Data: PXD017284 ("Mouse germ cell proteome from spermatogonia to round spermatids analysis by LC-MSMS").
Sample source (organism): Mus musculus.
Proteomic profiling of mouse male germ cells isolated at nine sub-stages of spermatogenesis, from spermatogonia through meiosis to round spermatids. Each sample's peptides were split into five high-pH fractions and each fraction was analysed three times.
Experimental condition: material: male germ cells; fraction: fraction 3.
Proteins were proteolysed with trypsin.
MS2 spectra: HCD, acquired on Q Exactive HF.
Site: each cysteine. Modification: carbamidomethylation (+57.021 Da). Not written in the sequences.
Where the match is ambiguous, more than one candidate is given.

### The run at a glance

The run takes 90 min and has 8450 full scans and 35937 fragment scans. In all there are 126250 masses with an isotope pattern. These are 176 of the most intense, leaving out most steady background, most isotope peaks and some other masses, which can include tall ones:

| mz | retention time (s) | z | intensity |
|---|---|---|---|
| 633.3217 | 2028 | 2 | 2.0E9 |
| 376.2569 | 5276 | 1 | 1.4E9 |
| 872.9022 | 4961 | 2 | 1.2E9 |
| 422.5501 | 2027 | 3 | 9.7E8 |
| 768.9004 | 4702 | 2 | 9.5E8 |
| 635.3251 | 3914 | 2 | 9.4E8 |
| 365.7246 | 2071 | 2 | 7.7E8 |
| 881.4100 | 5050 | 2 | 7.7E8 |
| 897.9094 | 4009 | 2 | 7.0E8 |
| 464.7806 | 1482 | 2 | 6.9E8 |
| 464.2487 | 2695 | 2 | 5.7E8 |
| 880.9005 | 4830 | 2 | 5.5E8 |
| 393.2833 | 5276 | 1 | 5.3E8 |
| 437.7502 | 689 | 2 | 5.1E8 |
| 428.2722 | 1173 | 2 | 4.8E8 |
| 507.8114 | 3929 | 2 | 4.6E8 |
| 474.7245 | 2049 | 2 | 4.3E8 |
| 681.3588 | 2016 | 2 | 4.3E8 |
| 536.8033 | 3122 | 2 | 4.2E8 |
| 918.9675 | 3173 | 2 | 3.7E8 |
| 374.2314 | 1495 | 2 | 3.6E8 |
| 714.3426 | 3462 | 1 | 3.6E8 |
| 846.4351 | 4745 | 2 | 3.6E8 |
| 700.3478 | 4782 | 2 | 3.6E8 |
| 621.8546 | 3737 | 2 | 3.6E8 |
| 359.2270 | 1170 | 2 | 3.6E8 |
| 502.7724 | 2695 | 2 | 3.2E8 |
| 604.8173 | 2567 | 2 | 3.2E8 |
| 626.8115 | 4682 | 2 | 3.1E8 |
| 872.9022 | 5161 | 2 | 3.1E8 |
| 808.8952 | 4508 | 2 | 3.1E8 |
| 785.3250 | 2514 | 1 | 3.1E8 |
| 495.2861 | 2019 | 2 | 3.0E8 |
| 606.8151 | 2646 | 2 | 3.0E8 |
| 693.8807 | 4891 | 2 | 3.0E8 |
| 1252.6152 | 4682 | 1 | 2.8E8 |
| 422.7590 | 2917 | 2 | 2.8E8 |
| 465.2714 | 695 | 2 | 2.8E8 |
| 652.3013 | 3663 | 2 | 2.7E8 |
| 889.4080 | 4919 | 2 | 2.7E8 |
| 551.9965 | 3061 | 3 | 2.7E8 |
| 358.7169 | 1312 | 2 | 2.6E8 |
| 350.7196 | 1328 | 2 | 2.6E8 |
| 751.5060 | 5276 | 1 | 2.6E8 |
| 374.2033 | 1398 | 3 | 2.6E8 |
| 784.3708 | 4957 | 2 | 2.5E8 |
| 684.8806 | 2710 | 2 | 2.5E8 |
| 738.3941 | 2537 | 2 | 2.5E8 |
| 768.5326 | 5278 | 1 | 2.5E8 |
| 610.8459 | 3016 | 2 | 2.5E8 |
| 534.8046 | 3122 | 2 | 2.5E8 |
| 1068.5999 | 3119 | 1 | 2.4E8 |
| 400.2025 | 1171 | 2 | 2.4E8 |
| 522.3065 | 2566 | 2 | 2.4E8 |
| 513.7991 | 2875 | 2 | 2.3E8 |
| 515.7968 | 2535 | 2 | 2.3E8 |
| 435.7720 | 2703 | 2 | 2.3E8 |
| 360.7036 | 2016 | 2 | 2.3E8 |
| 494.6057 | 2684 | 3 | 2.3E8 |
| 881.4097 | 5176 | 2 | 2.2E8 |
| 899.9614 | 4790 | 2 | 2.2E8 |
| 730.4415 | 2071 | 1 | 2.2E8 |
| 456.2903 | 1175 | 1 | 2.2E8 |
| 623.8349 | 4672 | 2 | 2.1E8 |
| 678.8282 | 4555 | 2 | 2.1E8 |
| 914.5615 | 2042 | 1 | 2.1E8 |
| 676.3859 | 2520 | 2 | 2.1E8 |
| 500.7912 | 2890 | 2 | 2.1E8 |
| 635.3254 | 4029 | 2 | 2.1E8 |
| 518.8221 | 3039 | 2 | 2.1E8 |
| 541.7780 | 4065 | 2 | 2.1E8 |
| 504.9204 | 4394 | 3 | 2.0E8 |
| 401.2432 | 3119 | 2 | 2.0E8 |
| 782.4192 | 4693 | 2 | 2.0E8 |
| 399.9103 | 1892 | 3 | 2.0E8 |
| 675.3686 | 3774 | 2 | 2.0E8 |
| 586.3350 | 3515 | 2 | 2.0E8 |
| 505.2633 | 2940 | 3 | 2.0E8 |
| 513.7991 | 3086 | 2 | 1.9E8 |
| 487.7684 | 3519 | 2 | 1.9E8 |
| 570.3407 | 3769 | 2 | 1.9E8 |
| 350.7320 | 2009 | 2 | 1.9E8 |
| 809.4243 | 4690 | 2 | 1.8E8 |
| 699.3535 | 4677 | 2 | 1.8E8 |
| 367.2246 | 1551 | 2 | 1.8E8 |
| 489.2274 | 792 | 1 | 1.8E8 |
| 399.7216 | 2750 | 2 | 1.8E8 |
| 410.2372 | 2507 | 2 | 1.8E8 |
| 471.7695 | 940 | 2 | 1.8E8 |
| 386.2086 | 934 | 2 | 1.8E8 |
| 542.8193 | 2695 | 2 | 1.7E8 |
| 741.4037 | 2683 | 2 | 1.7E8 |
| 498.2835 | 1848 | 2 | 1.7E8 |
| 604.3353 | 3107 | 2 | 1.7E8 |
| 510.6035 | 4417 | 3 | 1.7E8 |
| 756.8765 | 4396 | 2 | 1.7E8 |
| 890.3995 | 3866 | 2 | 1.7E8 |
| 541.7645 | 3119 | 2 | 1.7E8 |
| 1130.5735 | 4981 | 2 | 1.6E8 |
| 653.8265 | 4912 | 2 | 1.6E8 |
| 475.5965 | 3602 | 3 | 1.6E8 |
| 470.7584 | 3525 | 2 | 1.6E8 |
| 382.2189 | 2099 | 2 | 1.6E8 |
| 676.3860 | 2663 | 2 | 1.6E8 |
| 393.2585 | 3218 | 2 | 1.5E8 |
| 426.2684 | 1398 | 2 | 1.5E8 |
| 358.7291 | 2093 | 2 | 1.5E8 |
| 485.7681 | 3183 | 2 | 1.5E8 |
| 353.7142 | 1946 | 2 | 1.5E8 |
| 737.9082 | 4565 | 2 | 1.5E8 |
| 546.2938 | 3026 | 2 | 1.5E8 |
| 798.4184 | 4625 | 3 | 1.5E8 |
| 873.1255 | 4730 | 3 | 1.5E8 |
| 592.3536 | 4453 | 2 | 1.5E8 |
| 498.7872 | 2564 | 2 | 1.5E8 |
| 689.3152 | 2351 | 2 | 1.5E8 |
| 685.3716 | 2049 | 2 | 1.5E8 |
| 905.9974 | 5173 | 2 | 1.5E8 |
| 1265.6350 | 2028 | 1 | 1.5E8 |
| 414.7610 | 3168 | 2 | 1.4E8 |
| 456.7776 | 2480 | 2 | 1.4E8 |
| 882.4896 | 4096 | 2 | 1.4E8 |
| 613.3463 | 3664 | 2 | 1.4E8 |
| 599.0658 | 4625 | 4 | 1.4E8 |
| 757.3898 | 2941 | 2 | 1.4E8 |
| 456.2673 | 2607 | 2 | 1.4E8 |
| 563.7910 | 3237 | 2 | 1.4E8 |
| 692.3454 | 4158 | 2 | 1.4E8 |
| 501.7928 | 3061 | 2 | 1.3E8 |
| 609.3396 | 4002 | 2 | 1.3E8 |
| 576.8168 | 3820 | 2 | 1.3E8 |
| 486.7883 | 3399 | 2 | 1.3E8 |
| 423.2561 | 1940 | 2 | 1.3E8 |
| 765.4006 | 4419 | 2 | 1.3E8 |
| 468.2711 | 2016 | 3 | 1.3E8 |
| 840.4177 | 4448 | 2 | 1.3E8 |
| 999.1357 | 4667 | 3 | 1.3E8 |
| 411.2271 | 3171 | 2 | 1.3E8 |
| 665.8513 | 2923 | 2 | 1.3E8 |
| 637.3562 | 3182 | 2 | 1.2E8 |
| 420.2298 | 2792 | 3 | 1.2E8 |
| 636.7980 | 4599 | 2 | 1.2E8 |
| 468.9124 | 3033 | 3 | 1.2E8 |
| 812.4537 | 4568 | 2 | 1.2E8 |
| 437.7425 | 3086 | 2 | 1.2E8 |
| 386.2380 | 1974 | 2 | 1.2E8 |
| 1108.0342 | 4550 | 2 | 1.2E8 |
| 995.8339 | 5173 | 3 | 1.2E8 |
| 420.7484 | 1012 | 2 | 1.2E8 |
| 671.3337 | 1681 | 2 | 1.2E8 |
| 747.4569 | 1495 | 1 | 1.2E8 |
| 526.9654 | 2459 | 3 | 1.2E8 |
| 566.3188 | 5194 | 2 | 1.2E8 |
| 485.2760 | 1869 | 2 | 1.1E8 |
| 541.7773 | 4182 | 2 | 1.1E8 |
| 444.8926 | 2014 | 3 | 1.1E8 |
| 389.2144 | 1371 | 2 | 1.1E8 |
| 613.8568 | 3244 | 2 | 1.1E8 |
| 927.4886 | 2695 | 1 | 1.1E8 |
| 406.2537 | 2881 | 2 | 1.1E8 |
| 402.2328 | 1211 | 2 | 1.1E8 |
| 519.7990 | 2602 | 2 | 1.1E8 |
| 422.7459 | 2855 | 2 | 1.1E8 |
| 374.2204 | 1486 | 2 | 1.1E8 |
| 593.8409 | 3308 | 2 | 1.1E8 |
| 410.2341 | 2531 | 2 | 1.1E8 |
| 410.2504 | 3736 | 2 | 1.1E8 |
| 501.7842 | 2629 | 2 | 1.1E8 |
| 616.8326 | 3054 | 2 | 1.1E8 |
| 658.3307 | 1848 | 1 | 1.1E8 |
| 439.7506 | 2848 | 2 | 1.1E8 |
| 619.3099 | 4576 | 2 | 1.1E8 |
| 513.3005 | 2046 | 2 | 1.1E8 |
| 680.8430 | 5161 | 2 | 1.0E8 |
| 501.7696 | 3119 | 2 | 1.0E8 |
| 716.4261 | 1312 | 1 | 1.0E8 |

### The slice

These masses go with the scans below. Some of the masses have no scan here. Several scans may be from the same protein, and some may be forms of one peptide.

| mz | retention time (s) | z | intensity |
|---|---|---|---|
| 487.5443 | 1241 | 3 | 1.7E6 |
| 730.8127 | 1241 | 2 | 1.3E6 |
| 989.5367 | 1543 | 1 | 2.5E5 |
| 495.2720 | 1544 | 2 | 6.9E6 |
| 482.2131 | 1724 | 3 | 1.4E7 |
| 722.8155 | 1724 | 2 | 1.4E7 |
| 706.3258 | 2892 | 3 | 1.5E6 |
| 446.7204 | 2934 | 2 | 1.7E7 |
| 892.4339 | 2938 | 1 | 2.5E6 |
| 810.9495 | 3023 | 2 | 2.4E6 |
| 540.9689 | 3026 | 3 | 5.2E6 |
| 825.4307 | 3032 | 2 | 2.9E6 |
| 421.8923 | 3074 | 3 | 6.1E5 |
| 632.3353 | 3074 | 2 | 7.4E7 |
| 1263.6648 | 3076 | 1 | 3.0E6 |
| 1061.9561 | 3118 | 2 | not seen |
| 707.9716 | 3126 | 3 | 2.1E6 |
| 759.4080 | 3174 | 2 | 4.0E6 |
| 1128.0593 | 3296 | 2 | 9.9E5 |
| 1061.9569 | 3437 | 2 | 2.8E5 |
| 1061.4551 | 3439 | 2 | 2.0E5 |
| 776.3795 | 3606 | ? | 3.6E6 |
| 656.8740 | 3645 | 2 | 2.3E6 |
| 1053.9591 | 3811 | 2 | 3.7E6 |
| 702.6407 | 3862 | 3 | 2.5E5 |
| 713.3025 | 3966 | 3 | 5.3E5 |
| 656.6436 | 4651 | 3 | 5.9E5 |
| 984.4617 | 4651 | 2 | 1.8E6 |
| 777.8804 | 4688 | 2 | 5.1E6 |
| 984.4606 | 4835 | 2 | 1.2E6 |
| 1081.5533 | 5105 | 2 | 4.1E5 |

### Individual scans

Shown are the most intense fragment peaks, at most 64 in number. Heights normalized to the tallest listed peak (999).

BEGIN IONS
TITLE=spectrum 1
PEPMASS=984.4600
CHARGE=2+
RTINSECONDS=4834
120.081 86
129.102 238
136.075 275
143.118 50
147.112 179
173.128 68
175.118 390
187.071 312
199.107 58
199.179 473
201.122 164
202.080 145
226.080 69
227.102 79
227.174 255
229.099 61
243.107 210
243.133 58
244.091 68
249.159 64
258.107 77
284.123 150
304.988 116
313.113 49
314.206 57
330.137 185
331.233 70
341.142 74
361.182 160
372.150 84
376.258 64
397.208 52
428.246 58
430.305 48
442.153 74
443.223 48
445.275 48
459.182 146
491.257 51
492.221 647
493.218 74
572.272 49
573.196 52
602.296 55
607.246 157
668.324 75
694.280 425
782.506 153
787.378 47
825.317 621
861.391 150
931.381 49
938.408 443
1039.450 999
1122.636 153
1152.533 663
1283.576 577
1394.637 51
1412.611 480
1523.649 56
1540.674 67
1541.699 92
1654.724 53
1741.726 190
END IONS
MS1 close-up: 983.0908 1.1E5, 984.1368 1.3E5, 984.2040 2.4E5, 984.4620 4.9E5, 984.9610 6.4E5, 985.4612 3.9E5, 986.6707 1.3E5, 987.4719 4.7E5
What each peak is:
175.12 y1
361.18 y3
492.22 y4
607.25 y5
694.28 y6
825.32 y7
938.41 y8
1039.45 y9
1152.53 y10
1283.58 y11
1412.61 y12
1540.67 y13
1654.72 y14
1741.73 y15
227.17 b2
314.21 b3
428.25 b4
1523.65 y13-NH3
668.32 b6-NH3
199.18 a2
173.13 internal LS-CO
187.07 internal GE
201.12 internal LS
202.08 internal SN
243.11 internal NQ
258.11 internal QE
330.14 internal SNQ
372.15 internal NQE
443.22 internal LSNQ
459.18 internal SNQE
Peptide candidates: {"ILSNQEMLTLMSN(+0.98)MGER": "very high, 99%"}

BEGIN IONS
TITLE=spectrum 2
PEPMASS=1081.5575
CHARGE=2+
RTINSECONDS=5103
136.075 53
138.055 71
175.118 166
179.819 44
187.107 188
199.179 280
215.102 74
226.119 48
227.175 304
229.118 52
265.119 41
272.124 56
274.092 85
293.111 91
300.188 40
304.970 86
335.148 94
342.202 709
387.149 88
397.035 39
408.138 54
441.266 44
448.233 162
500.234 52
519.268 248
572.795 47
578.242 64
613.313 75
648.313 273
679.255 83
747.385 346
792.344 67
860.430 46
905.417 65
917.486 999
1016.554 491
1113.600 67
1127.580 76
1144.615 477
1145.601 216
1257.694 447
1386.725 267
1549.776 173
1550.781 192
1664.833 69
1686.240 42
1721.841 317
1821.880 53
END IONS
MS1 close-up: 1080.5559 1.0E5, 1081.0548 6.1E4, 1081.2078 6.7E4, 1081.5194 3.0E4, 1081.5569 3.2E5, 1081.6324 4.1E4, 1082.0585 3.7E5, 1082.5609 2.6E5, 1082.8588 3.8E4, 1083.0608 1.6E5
What each peak is:
175.12 y1
335.15 y2
448.23 y3
519.27 y4
648.31 y5
747.39 y6
917.49 y8
1016.55 y9
1144.62 y10
1257.69 y11
1386.73 y12
1549.78 y13
1664.83 y14
1721.84 y15
227.18 b2
342.20 b3
441.27 b4
613.31 b6
905.42 b8
1127.58 y10-NH3
199.18 a2
187.11 internal DV-CO
215.10 internal DV
229.12 internal LD
265.12 internal YE-CO
272.12 internal DVG
293.11 internal YE
387.15 internal DVGD
408.14 internal DYE
136.08 Y immonium
1550.78 y13 isotope
Peptide candidates: {"ILDVGDYELQVGIVEALCR": "very high, 99%"}

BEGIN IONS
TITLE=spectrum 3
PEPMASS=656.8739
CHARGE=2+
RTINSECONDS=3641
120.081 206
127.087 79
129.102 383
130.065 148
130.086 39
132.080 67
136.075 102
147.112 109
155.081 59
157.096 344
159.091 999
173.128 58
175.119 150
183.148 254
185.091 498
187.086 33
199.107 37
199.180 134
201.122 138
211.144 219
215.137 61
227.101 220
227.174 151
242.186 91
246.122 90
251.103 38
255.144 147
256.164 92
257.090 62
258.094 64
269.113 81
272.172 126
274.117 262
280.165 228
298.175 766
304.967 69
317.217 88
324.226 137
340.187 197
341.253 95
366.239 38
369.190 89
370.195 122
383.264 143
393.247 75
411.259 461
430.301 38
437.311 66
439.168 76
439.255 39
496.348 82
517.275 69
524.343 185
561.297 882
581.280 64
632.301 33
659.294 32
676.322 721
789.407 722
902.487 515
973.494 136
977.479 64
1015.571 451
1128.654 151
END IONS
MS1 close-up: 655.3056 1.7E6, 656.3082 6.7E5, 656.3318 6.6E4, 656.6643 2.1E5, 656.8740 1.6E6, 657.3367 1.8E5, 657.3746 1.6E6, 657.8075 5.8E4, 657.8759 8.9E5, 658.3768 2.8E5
What each peak is:
175.12 y1
272.17 y2
561.30 y5
676.32 y6
789.41 y7
902.49 y8
1015.57 y9
1128.65 y10
185.09 b2
298.18 b3
411.26 b4
524.34 b5
255.14 y2-NH3
659.29 y6-NH3
280.17 b3-H2O
393.25 b4-H2O
157.10 a2
383.26 a4
496.35 a5
183.15 internal PI-CO
199.11 internal TP
199.18 internal IL-CO
211.14 internal PI
227.17 internal IL
324.23 internal PIL
437.31 internal PILL
Peptide candidates: {"SPILLIN(+0.98)TSTPR": "very high, 99%"}

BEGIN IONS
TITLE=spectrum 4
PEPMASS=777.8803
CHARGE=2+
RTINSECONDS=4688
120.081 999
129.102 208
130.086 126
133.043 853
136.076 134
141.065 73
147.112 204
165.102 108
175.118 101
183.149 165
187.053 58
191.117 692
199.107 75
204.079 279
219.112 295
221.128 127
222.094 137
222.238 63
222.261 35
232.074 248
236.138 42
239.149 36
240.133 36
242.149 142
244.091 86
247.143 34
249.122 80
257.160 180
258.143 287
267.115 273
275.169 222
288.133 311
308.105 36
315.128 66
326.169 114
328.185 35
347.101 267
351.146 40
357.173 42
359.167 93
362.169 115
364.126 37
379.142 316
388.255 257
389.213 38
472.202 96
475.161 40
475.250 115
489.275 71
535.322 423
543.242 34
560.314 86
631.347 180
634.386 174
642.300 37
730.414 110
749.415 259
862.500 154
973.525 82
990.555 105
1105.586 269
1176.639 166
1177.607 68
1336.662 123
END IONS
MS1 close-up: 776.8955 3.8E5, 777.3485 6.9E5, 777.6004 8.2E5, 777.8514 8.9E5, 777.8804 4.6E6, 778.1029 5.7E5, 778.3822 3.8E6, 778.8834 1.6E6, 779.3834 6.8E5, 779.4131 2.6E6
What each peak is:
147.11 y1
275.17 y2
388.26 y3
535.32 y4
634.39 y5
749.42 y6
862.50 y7
990.56 y8
1105.59 y9
1336.66 y11
219.11 b2
379.14 b3
129.10 y1-H2O
130.09 y1-NH3
257.16 y2-H2O
258.14 y2-NH3
973.53 y8-NH3
191.12 a2
351.15 a3
204.08 internal CA-CO
232.07 internal CA
242.15 internal QL
244.09 internal DQ
247.14 internal VF
308.11 internal FC
315.13 internal ADQ
328.19 internal LDV
347.10 internal CAD
357.17 internal DQL
362.17 internal DVF
472.20 internal DQLD
475.16 internal CADQ
475.25 internal LDVF
120.08 F immonium
133.04 C(cam) immonium
Peptide candidates: {"AFCADQLDVFLQK": "very high, 99%"}

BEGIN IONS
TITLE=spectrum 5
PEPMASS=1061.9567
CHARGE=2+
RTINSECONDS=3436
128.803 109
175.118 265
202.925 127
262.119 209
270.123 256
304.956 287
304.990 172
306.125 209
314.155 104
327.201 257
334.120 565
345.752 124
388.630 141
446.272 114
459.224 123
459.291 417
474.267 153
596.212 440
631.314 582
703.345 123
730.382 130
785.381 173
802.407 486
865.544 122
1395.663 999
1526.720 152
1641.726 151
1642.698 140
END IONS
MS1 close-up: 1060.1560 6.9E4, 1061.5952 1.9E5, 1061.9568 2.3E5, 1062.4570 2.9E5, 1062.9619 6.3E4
What each peak is:
175.12 y1
631.31 y6
730.38 y7
1395.66 y13
1526.72 y14
1641.73 y15
334.12 b2
596.21 b4
270.12 b2-CH4SO
306.13 a2
Peptide candidates: {"M(+15.99)WFDMPSENTHVSGPSQR selected as M+1": "high, 85%"}

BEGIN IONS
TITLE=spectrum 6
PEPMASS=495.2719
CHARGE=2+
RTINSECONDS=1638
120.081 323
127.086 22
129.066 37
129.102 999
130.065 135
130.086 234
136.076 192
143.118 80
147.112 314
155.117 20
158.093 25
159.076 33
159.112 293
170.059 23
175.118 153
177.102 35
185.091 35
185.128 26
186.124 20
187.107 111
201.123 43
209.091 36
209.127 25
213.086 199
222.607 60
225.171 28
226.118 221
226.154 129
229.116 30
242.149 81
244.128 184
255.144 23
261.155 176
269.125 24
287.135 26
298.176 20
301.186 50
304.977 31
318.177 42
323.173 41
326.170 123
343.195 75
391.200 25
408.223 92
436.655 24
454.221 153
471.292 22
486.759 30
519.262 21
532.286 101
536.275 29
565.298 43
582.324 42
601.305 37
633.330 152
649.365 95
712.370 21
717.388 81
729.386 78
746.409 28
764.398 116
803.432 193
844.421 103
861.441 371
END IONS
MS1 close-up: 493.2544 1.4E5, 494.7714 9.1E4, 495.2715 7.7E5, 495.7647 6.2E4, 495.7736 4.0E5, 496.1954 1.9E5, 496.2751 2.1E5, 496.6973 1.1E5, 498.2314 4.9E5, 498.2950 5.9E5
What each peak is:
147.11 y1
261.16 y2
408.22 y3
536.28 y4
649.37 y5
764.40 y6
861.44 y7
226.15 b2
582.32 b5
729.39 b6
129.10 y1-H2O
130.09 y1-NH3
244.13 y2-NH3
391.20 y3-NH3
519.26 y4-NH3
844.42 y7-NH3
209.13 b2-NH3
323.17 b3-H2O
565.30 b5-NH3
712.37 b6-NH3
486.76 p-NH3++
326.17 internal PDL
120.08 F immonium
Peptide candidates: {"KPDLQFNK": "very high, 99%"}

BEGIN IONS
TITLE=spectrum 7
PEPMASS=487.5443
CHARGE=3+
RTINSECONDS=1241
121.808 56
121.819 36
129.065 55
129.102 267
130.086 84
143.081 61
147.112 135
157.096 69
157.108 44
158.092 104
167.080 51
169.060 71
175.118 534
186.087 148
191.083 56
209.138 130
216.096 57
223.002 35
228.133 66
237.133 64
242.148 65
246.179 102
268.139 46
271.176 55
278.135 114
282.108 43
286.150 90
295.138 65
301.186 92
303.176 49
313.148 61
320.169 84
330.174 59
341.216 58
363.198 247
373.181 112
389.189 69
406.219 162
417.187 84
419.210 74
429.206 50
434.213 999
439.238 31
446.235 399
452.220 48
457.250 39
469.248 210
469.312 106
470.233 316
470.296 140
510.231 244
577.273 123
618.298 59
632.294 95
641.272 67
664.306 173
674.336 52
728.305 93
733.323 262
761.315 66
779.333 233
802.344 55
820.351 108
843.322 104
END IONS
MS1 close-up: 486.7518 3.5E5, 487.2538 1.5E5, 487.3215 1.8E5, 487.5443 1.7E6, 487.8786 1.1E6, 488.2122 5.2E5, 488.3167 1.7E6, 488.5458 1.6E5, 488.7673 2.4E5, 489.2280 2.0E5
What each peak is:
175.12 y1
363.20 y3
510.23 y4
641.27 y5
728.31 y6
843.32 y7
320.17 b2
434.21 b3
618.30 b5
733.32 b6
820.35 b7
157.11 y1-H2O
158.09 y1-NH3
446.24 y4-CH4SO
577.27 y5-CH4SO
664.31 y6-CH4SO
779.33 y7-CH4SO
417.19 b3-NH3
802.34 b7-H2O
406.22 a3
Peptide candidates: {"RYNPSDSMM(+15.99)STR": "very high, 98%"}

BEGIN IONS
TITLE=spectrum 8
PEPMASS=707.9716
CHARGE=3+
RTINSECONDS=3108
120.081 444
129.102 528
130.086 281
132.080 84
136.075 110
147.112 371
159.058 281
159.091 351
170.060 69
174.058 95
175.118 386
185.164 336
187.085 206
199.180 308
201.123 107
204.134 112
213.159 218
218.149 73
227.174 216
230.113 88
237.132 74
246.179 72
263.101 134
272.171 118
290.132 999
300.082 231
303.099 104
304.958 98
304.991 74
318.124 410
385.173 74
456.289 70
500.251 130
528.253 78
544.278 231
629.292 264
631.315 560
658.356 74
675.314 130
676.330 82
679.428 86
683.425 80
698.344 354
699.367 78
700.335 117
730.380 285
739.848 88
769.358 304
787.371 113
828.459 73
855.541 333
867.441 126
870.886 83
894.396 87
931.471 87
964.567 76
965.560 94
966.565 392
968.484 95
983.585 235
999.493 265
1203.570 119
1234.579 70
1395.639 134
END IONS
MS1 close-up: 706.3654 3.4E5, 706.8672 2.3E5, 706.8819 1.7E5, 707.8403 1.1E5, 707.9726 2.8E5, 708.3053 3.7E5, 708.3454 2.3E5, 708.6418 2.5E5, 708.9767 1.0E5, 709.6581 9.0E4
What each peak is:
175.12 y1
544.28 y5
631.32 y6
730.38 y7
867.44 y8
968.48 y9
1395.64 y13
698.34 y13++
318.12 b2
894.40 y16-NH3++
290.13 a2
120.08 F immonium
159.09 W immonium
Peptide candidates: {"MWFDM(+15.99)PSENTHVSGPSQR": "high, 90%"}

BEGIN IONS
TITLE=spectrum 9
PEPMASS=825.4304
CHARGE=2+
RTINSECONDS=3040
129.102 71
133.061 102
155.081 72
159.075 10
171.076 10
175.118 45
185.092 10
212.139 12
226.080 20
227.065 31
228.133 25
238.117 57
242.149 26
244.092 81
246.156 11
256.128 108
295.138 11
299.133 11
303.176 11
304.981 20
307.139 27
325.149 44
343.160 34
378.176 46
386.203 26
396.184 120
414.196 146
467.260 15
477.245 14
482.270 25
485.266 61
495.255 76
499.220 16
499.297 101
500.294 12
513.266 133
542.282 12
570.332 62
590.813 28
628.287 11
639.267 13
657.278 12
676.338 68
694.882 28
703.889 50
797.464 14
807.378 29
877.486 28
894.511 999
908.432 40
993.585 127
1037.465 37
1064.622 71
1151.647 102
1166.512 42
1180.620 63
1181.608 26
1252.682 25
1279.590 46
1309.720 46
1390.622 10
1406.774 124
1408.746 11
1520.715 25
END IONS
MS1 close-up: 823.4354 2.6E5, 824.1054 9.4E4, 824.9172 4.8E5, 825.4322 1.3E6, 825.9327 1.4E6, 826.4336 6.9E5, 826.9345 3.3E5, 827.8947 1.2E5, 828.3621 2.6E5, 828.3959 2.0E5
What each peak is:
175.12 y1
246.16 y2
303.18 y3
499.30 y5
570.33 y6
797.46 y8
894.51 y9
993.59 y10
1064.62 y11
1151.65 y12
1252.68 y13
1309.72 y14
1406.77 y15
703.89 y15++
244.09 b2
499.22 b5
657.28 b7
482.27 y5-NH3
877.49 y9-NH3
694.88 y15-H2O++
226.08 b2-H2O
227.07 b2-NH3
639.27 b7-H2O
155.08 internal PG
159.08 internal GT
228.13 internal NL
238.12 internal PGT-H2O
256.13 internal PGT
343.16 internal PGTS
414.20 internal PGTSA
513.27 internal PGTSAV
Peptide candidates: {"DQPGTSAVPNLAPVGAR": "very high, 99%"}

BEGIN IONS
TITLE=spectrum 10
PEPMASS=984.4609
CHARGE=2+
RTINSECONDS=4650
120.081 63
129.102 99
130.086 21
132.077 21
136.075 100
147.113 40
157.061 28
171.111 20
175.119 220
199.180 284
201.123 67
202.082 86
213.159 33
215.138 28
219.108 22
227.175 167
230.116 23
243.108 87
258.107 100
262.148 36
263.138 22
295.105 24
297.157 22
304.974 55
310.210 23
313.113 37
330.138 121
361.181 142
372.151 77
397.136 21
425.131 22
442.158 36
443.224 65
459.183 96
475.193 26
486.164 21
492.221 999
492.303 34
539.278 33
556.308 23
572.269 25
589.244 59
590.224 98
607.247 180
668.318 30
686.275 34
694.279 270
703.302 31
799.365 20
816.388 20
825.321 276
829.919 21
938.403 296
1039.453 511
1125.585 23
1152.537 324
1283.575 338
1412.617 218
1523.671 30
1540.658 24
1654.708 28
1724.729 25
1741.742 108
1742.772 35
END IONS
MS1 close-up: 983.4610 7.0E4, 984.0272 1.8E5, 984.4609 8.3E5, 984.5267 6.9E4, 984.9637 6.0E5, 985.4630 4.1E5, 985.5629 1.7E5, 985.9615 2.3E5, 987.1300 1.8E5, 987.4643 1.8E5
Same precursor as scan 1, but 3 min earlier. The peaks in common include that scan's y8, y9, y10, y11, y12, y13, y14 and y15.
What each peak is:
175.12 y1
361.18 y3
492.22 y4
607.25 y5
694.28 y6
825.32 y7
938.40 y8
1039.45 y9
1152.54 y10
1283.58 y11
1412.62 y12
1540.66 y13
1654.71 y14
1741.74 y15
227.18 b2
556.31 b5
816.39 b7
475.19 y4-NH3
589.24 y5-H2O
590.22 y5-NH3
1724.73 y15-NH3
539.28 b5-NH3
668.32 b6-NH3
799.37 b7-NH3
1125.59 b10-H2O
199.18 a2
201.12 internal LS
202.08 internal SN
215.14 internal LT
243.11 internal NQ
258.11 internal QE
330.14 internal SNQ
372.15 internal NQE
443.22 internal LSNQ
459.18 internal SNQE
Peptide candidates: {"ILSNQEMLTLMSN(+0.98)MGER": "very high, 99%"}

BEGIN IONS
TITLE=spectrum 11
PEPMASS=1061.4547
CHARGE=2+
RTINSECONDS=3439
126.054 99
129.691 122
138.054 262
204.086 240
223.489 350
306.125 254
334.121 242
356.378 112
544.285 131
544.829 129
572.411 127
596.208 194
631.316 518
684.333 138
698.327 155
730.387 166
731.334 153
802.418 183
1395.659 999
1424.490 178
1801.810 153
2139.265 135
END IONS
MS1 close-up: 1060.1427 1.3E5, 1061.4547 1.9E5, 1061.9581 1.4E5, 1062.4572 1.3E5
Same neutral mass as scan 8, in a different charge state, but 6 min later. A modification may sit on another residue here, which would move the fragments between the two sites. Shared peaks include that scan's y5, y6, y7, y13 and y13++.
What each peak is:
544.29 y5
631.32 y6
730.39 y7
1395.66 y13
698.33 y13++
334.12 b2
596.21 b4
306.13 a2
Peptide candidates: {"M(+15.99)WFDMPSENTHVSGPSQR": "high, 90%"}

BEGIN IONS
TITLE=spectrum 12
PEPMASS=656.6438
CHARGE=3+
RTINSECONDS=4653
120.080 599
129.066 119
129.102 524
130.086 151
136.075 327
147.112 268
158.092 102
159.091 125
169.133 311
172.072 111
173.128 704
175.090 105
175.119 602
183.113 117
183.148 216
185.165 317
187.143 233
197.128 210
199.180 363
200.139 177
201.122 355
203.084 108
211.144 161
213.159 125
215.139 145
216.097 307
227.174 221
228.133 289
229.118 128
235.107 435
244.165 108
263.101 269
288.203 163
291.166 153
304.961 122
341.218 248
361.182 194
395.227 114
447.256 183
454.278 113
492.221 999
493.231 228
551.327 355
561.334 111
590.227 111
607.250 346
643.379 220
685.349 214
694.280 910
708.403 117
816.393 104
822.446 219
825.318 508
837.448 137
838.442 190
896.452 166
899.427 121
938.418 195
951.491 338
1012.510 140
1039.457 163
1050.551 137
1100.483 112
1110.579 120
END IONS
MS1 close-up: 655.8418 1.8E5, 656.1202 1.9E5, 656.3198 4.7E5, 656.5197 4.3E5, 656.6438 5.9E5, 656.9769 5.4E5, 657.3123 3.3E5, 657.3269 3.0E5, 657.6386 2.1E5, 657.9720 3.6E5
Same neutral mass as scan 10, at another charge and at about the same time. Shared peaks include that scan's b7, y1, y3, y4, y5, y6, y7 and y9.
What each peak is:
175.12 y1
361.18 y3
492.22 y4
607.25 y5
694.28 y6
825.32 y7
1039.46 y9
227.17 b2
685.35 b6
816.39 b7
158.09 y1-NH3
590.23 y5-NH3
1012.51 b9-H2O
199.18 a2
Peptide candidates: {"ILSNQEMLTLMSN(+0.98)MGER": "very high, 99%"}

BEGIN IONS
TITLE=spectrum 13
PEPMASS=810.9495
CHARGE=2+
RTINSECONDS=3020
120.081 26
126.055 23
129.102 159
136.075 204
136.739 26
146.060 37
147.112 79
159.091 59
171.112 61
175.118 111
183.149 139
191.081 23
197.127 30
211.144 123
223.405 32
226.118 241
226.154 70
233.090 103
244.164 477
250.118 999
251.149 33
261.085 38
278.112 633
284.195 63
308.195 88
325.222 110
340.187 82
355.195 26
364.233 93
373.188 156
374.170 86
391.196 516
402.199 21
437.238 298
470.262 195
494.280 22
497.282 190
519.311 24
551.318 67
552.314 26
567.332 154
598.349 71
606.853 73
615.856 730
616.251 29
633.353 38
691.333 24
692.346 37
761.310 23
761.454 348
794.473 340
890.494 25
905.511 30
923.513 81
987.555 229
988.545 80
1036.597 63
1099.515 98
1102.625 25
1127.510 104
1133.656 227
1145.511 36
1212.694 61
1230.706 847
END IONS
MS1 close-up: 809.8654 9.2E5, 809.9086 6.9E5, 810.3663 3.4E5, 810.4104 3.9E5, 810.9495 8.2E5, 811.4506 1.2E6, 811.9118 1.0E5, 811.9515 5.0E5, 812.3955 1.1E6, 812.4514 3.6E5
What each peak is:
147.11 y1
244.16 y2
470.26 y4
598.35 y5
794.47 y7
923.51 y8
1036.60 y9
1133.66 y10
567.33 y10++
1230.71 y11
615.86 y11++
278.11 b2
391.20 b3
129.10 y1-H2O
226.15 y2-H2O
355.20 y3-H2O
905.51 y8-H2O
1212.69 y11-H2O
606.85 y11-H2O++
261.09 b2-NH3
373.19 b3-H2O
374.17 b3-NH3
250.12 a2
183.15 internal LP-CO
197.13 internal PV
211.14 internal LP
308.20 internal LPP
325.22 internal PVK
340.19 internal PLE
437.24 internal PPLE
551.32 internal PVKPE
136.08 Y immonium
Peptide candidates: {"NYLPPLEPVKPEPK": "very high, 99%"}

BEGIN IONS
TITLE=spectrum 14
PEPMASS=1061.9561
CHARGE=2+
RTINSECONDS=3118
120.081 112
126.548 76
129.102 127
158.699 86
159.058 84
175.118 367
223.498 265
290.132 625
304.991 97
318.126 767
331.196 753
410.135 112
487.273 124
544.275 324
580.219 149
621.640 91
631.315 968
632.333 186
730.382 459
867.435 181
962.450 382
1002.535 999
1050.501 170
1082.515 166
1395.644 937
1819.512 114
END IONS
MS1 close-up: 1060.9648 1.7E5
What each peak is:
175.12 y1
544.28 y5
631.32 y6
730.38 y7
867.44 y8
1082.52 y10
1395.64 y13
318.13 b2
580.22 b4
290.13 a2
410.14 internal FDM(+15.99)
120.08 F immonium
Peptide candidates: {"MWFDM(+15.99)PSENTHVSGPSQR selected as M+1": "very high, 99%"}

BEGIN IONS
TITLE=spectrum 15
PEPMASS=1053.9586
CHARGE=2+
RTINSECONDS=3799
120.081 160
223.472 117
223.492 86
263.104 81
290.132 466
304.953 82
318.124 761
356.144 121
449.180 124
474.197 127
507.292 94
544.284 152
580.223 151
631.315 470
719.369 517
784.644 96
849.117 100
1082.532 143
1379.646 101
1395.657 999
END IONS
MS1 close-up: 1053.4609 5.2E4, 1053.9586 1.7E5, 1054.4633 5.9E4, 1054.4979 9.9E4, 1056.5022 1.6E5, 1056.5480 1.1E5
What each peak is:
544.28 y5
631.32 y6
1082.53 y10
1395.66 y13
318.12 b2
580.22 b4
290.13 a2
263.10 internal FD
449.18 internal WFD
120.08 F immonium
Peptide candidates: {"MWFDMPSENTHVSGPSQR selected as M+1": "high, 90%"}

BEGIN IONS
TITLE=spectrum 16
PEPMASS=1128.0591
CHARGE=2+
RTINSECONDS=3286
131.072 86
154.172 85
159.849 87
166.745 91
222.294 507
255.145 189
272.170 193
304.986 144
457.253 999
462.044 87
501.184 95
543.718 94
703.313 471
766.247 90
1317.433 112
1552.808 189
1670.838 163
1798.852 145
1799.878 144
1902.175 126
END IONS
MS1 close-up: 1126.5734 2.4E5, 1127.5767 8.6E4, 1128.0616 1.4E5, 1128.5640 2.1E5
What each peak is:
272.17 y2
457.25 y4
703.31 y6
1670.84 y16
1552.81 b15
1798.85 b17
255.15 y2-NH3
Peptide candidates: {"AQTQRPNLIGLTSGDMDANPR": "low, 60%"}

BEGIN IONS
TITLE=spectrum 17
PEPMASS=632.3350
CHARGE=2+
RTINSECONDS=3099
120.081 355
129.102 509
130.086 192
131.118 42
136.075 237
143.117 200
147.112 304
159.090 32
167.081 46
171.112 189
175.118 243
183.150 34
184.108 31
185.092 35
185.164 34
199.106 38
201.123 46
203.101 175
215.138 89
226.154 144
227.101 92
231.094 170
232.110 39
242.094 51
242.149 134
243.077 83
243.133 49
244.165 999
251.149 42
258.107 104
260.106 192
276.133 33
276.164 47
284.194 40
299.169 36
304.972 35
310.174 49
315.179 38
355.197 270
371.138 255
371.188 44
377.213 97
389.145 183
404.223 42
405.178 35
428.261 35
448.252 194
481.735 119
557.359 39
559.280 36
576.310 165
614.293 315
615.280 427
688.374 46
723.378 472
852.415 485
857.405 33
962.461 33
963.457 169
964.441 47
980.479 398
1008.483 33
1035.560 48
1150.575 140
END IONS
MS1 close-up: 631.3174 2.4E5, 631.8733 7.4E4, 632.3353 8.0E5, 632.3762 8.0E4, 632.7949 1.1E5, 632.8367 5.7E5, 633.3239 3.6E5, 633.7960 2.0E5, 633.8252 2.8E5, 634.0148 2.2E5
What each peak is:
175.12 y1
276.16 y2
377.21 y3
448.25 y4
576.31 y5
723.38 y6
852.42 y7
980.48 y8
1150.58 y10
171.11 b2
284.19 b3
688.37 b6
559.28 y5-NH3
962.46 y8-H2O
963.46 y8-NH3
481.74 y8-H2O++
143.12 a2
299.17 internal GIQ
371.19 internal IQE
405.18 internal QEF
120.08 F immonium
Peptide candidates: {"LGIQEFQATTR": "very high, 99%"}

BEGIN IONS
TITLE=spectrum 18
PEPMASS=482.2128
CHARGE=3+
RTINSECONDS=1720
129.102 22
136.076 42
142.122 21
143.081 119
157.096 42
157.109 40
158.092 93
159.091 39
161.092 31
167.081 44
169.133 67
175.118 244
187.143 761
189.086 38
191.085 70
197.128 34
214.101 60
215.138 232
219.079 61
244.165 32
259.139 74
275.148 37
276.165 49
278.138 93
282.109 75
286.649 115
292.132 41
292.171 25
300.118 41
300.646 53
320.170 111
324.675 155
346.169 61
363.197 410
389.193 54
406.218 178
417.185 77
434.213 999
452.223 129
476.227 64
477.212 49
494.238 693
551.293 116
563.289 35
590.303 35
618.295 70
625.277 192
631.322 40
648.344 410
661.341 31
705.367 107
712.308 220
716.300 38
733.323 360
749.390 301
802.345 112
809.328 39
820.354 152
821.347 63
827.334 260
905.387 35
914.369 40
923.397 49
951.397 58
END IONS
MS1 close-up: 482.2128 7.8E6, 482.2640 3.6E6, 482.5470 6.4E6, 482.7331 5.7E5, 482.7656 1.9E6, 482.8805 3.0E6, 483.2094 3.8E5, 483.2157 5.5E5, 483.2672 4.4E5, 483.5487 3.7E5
Against scan 7, the neutral mass is about 15.99 Da lighter. Shared peaks include that scan's b2, b3, b5, b6, b7, y1 and y3. Shifted by that mass: scan 7's y4 to 494.24, y5 to 625.28, y6 to 712.31, y7 to 827.33.
What each peak is:
175.12 y1
276.17 y2
363.20 y3
494.24 y4
625.28 y5
712.31 y6
827.33 y7
914.37 y8
320.17 b2
434.21 b3
618.30 b5
733.32 b6
820.35 b7
951.40 b8
157.11 y1-H2O
158.09 y1-NH3
259.14 y2-NH3
346.17 y3-NH3
476.23 y4-H2O
477.21 y4-NH3
809.33 y7-H2O
417.19 b3-NH3
300.65 b5-H2O++
716.30 b6-NH3
802.35 b7-H2O
406.22 a3
590.30 a5
923.40 a8
161.09 internal ST-CO
189.09 internal ST
191.09 internal SM-CO
219.08 internal SM
282.11 internal PSD-H2O
300.12 internal PSD
136.08 Y immonium
Peptide candidates: {"RYNPSDSMMSTR": "very high, 99%"}
Probably co-isolated: TITPVYNR (2+, m/z 482.26): b2 215.14, y3 452.22, y4 551.29, y5 648.34, y6 749.39

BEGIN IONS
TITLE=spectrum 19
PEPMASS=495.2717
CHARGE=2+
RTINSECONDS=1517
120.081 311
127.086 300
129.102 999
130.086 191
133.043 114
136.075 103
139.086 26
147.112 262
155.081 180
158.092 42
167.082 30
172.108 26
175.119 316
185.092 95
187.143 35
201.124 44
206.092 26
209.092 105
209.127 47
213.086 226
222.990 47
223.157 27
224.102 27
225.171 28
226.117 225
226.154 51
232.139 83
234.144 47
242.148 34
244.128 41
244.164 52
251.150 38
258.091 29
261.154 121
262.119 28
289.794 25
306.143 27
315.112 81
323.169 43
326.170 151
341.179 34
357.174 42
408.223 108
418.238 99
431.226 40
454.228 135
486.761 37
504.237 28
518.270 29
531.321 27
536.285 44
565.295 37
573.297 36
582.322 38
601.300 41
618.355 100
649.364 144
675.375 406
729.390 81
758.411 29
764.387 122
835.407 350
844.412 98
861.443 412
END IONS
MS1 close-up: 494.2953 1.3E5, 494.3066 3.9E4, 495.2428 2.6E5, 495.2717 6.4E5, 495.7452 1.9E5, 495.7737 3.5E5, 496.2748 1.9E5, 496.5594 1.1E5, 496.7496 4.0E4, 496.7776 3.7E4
The same precursor as scan 6, but 2 min earlier. Shared peaks include that scan's b6, y1, y2, y3, y4, y5, y6 and y7.
What each peak is:
147.11 y1
261.15 y2
408.22 y3
536.29 y4
649.36 y5
764.39 y6
861.44 y7
431.23 y7++
226.15 b2
341.18 b3
582.32 b5
729.39 b6
129.10 y1-H2O
130.09 y1-NH3
244.13 y2-NH3
518.27 y4-H2O
844.41 y7-NH3
209.13 b2-NH3
323.17 b3-H2O
565.30 b5-NH3
486.76 p-NH3++
326.17 internal PDL
357.17 internal DLQ
454.23 internal PDLQ
601.30 internal PDLQF
120.08 F immonium
Peptide candidates: {"KPDLQFNK": "very high, 99%"}

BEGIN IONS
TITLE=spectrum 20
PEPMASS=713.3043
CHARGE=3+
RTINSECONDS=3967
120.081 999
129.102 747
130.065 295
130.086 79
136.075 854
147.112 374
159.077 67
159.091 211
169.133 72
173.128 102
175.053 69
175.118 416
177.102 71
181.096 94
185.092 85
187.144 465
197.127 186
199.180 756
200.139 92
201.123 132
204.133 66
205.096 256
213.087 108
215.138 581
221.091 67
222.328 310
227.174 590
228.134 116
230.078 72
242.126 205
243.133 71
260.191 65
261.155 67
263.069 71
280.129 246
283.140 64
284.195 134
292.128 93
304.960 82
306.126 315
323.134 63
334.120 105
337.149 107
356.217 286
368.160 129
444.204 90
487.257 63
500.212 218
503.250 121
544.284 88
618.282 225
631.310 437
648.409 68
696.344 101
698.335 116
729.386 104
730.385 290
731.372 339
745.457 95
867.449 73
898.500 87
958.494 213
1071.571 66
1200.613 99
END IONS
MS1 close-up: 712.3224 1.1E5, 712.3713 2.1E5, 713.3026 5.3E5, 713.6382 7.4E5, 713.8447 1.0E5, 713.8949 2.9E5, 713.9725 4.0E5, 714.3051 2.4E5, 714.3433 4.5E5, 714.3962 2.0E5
Against scan 11, this peptide measures about 16.00 Da heavier. Shared peaks include scan 11's b2, y5, y6, y7 and y13++.
What each peak is:
175.12 y1
487.26 y4
544.28 y5
631.31 y6
730.39 y7
867.45 y8
698.34 y13++
334.12 b2
306.13 a2
120.08 F immonium
159.09 W immonium
Peptide candidates: {"M(+15.99)WFDM(+15.99)PSENTHVSGPSQR": "high, 90%"}

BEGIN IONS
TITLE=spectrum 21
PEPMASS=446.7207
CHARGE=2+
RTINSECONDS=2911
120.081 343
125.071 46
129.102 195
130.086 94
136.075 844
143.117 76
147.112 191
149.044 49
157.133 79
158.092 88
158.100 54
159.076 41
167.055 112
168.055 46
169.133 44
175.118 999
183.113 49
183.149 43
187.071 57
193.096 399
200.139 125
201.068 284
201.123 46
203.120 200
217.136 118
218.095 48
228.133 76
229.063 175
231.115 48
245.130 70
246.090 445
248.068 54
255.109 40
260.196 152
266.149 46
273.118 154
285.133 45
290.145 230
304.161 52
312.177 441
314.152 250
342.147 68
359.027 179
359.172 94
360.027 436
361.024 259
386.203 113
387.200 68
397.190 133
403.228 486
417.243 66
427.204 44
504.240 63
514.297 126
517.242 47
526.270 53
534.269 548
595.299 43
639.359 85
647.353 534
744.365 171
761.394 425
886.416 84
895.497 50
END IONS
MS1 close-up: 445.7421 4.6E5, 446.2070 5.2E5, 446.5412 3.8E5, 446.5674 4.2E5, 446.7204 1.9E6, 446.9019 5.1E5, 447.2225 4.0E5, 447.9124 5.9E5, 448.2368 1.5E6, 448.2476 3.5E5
What each peak is:
175.12 y1
290.15 y2
403.23 y3
534.27 y4
647.35 y5
761.39 y6
246.09 b2
359.17 b3
158.09 y1-NH3
273.12 y2-NH3
386.20 y3-NH3
517.24 y4-NH3
744.37 y6-NH3
229.06 b2-NH3
342.15 b3-NH3
218.10 a2
200.14 internal NL-CO
217.14 internal LM-CO
228.13 internal NL
245.13 internal LM
Peptide candidates: {"MNLMLDR": "very high, 99%"}

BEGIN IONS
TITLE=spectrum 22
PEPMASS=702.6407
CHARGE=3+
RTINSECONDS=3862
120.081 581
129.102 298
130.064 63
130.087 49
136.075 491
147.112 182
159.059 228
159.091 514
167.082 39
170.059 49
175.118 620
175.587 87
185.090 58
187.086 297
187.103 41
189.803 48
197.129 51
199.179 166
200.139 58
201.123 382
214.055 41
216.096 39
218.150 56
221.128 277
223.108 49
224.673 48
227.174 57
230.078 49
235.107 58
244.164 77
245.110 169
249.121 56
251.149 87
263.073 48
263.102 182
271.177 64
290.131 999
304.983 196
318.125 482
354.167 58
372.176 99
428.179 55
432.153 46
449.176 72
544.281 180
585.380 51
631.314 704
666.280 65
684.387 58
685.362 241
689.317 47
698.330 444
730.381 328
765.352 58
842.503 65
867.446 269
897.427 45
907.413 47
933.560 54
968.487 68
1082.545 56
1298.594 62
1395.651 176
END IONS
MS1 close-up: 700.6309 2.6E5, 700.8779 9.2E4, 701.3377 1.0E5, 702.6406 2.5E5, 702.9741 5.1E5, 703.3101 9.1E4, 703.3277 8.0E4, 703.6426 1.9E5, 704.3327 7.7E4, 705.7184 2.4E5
Compared with scan 8, the neutral mass is about 15.99 Da lighter. Shared peaks include scan 8's y1, y5, y6, y7, y8, y9, y13 and y13++.
What each peak is:
175.12 y1
544.28 y5
631.31 y6
730.38 y7
867.45 y8
968.49 y9
1298.59 y12
1395.65 y13
698.33 y13++
318.13 b2
290.13 a2
167.08 internal PS-H2O
185.09 internal PS
216.10 internal NT
235.11 internal FD-CO
263.10 internal FD
428.18 internal PSEN
666.28 internal PSENTH
120.08 F immonium
159.09 W immonium
Peptide candidates: {"MWFDMPSENTHVSGPSQR": "very high, 99%"}

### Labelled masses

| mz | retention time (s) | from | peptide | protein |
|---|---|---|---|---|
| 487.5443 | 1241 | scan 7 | RYNPSDSMM(+15.99)STR | Sycp2 |
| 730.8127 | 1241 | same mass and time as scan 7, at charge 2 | RYNPSDSMM(+15.99)STR | Sycp2 |
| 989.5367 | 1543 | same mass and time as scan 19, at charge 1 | KPDLQFNK | Sycp2 |
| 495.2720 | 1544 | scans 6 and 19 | KPDLQFNK | Sycp2 |
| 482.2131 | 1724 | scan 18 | RYNPSDSMMSTR | Sycp2 |
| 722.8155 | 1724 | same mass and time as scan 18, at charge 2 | RYNPSDSMMSTR | Sycp2 |
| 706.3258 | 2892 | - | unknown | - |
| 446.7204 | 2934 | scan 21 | MNLMLDR | Sycp2 |
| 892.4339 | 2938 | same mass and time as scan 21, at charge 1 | MNLMLDR | Sycp2 |
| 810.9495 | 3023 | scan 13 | NYLPPLEPVKPEPK | Rbm27 |
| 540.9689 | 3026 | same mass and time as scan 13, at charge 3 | NYLPPLEPVKPEPK | Rbm27 |
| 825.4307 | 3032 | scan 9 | DQPGTSAVPNLAPVGAR | Rbm27 |
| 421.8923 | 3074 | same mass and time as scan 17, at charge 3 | LGIQEFQATTR | Sycp2 |
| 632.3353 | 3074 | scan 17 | LGIQEFQATTR | Sycp2 |
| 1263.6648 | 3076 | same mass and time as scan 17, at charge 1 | LGIQEFQATTR | Sycp2 |
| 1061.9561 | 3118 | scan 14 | MWFDM(+15.99)PSENTHVSGPSQR selected as M+1 | Sycp2 |
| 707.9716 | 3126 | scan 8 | MWFDM(+15.99)PSENTHVSGPSQR | Sycp2 |
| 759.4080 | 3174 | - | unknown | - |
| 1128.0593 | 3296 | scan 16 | AQTQRPNLIGLTSGDMDANPR (uncertain) | Rbm27, if the peptide is right |
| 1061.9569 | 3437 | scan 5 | M(+15.99)WFDMPSENTHVSGPSQR selected as M+1 | Sycp2 |
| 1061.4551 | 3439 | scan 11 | M(+15.99)WFDMPSENTHVSGPSQR | Sycp2 |
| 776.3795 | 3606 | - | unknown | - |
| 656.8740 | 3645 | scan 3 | SPILLIN(+0.98)TSTPR | Sycp2 |
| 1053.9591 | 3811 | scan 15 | MWFDMPSENTHVSGPSQR selected as M+1 | Sycp2 |
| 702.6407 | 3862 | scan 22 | MWFDMPSENTHVSGPSQR | Sycp2 |
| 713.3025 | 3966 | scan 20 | M(+15.99)WFDM(+15.99)PSENTHVSGPSQR | Sycp2 |
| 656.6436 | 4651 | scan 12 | ILSNQEMLTLMSN(+0.98)MGER | Sycp2 |
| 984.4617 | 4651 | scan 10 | ILSNQEMLTLMSN(+0.98)MGER | Sycp2 |
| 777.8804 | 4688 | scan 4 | AFCADQLDVFLQK | Rbm27 |
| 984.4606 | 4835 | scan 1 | ILSNQEMLTLMSN(+0.98)MGER | Sycp2 |
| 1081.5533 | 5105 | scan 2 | ILDVGDYELQVGIVEALCR | Sycp2 |

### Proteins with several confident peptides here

- Scans 1, 2, 3, 5, 6, 7, 8, 10, 11, 12, 14, 15, 17, 18, 19, 20, 21 and 22: 8 peptides of Synaptonemal complex protein 2 (Sycp2, Q9CUU3). These scans cover residues 176-182, 190-225, 487-498, 794-805, 819-826, 866-876 and 1244-1261 of its 1500 residues.
- Scans 4, 9 and 13: 3 peptides of RNA-binding protein 27 (Rbm27, Q5SFM8). These scans cover residues 47-59, 76-89 and 395-411 of its 1060 residues. Scan 16 may belong here too.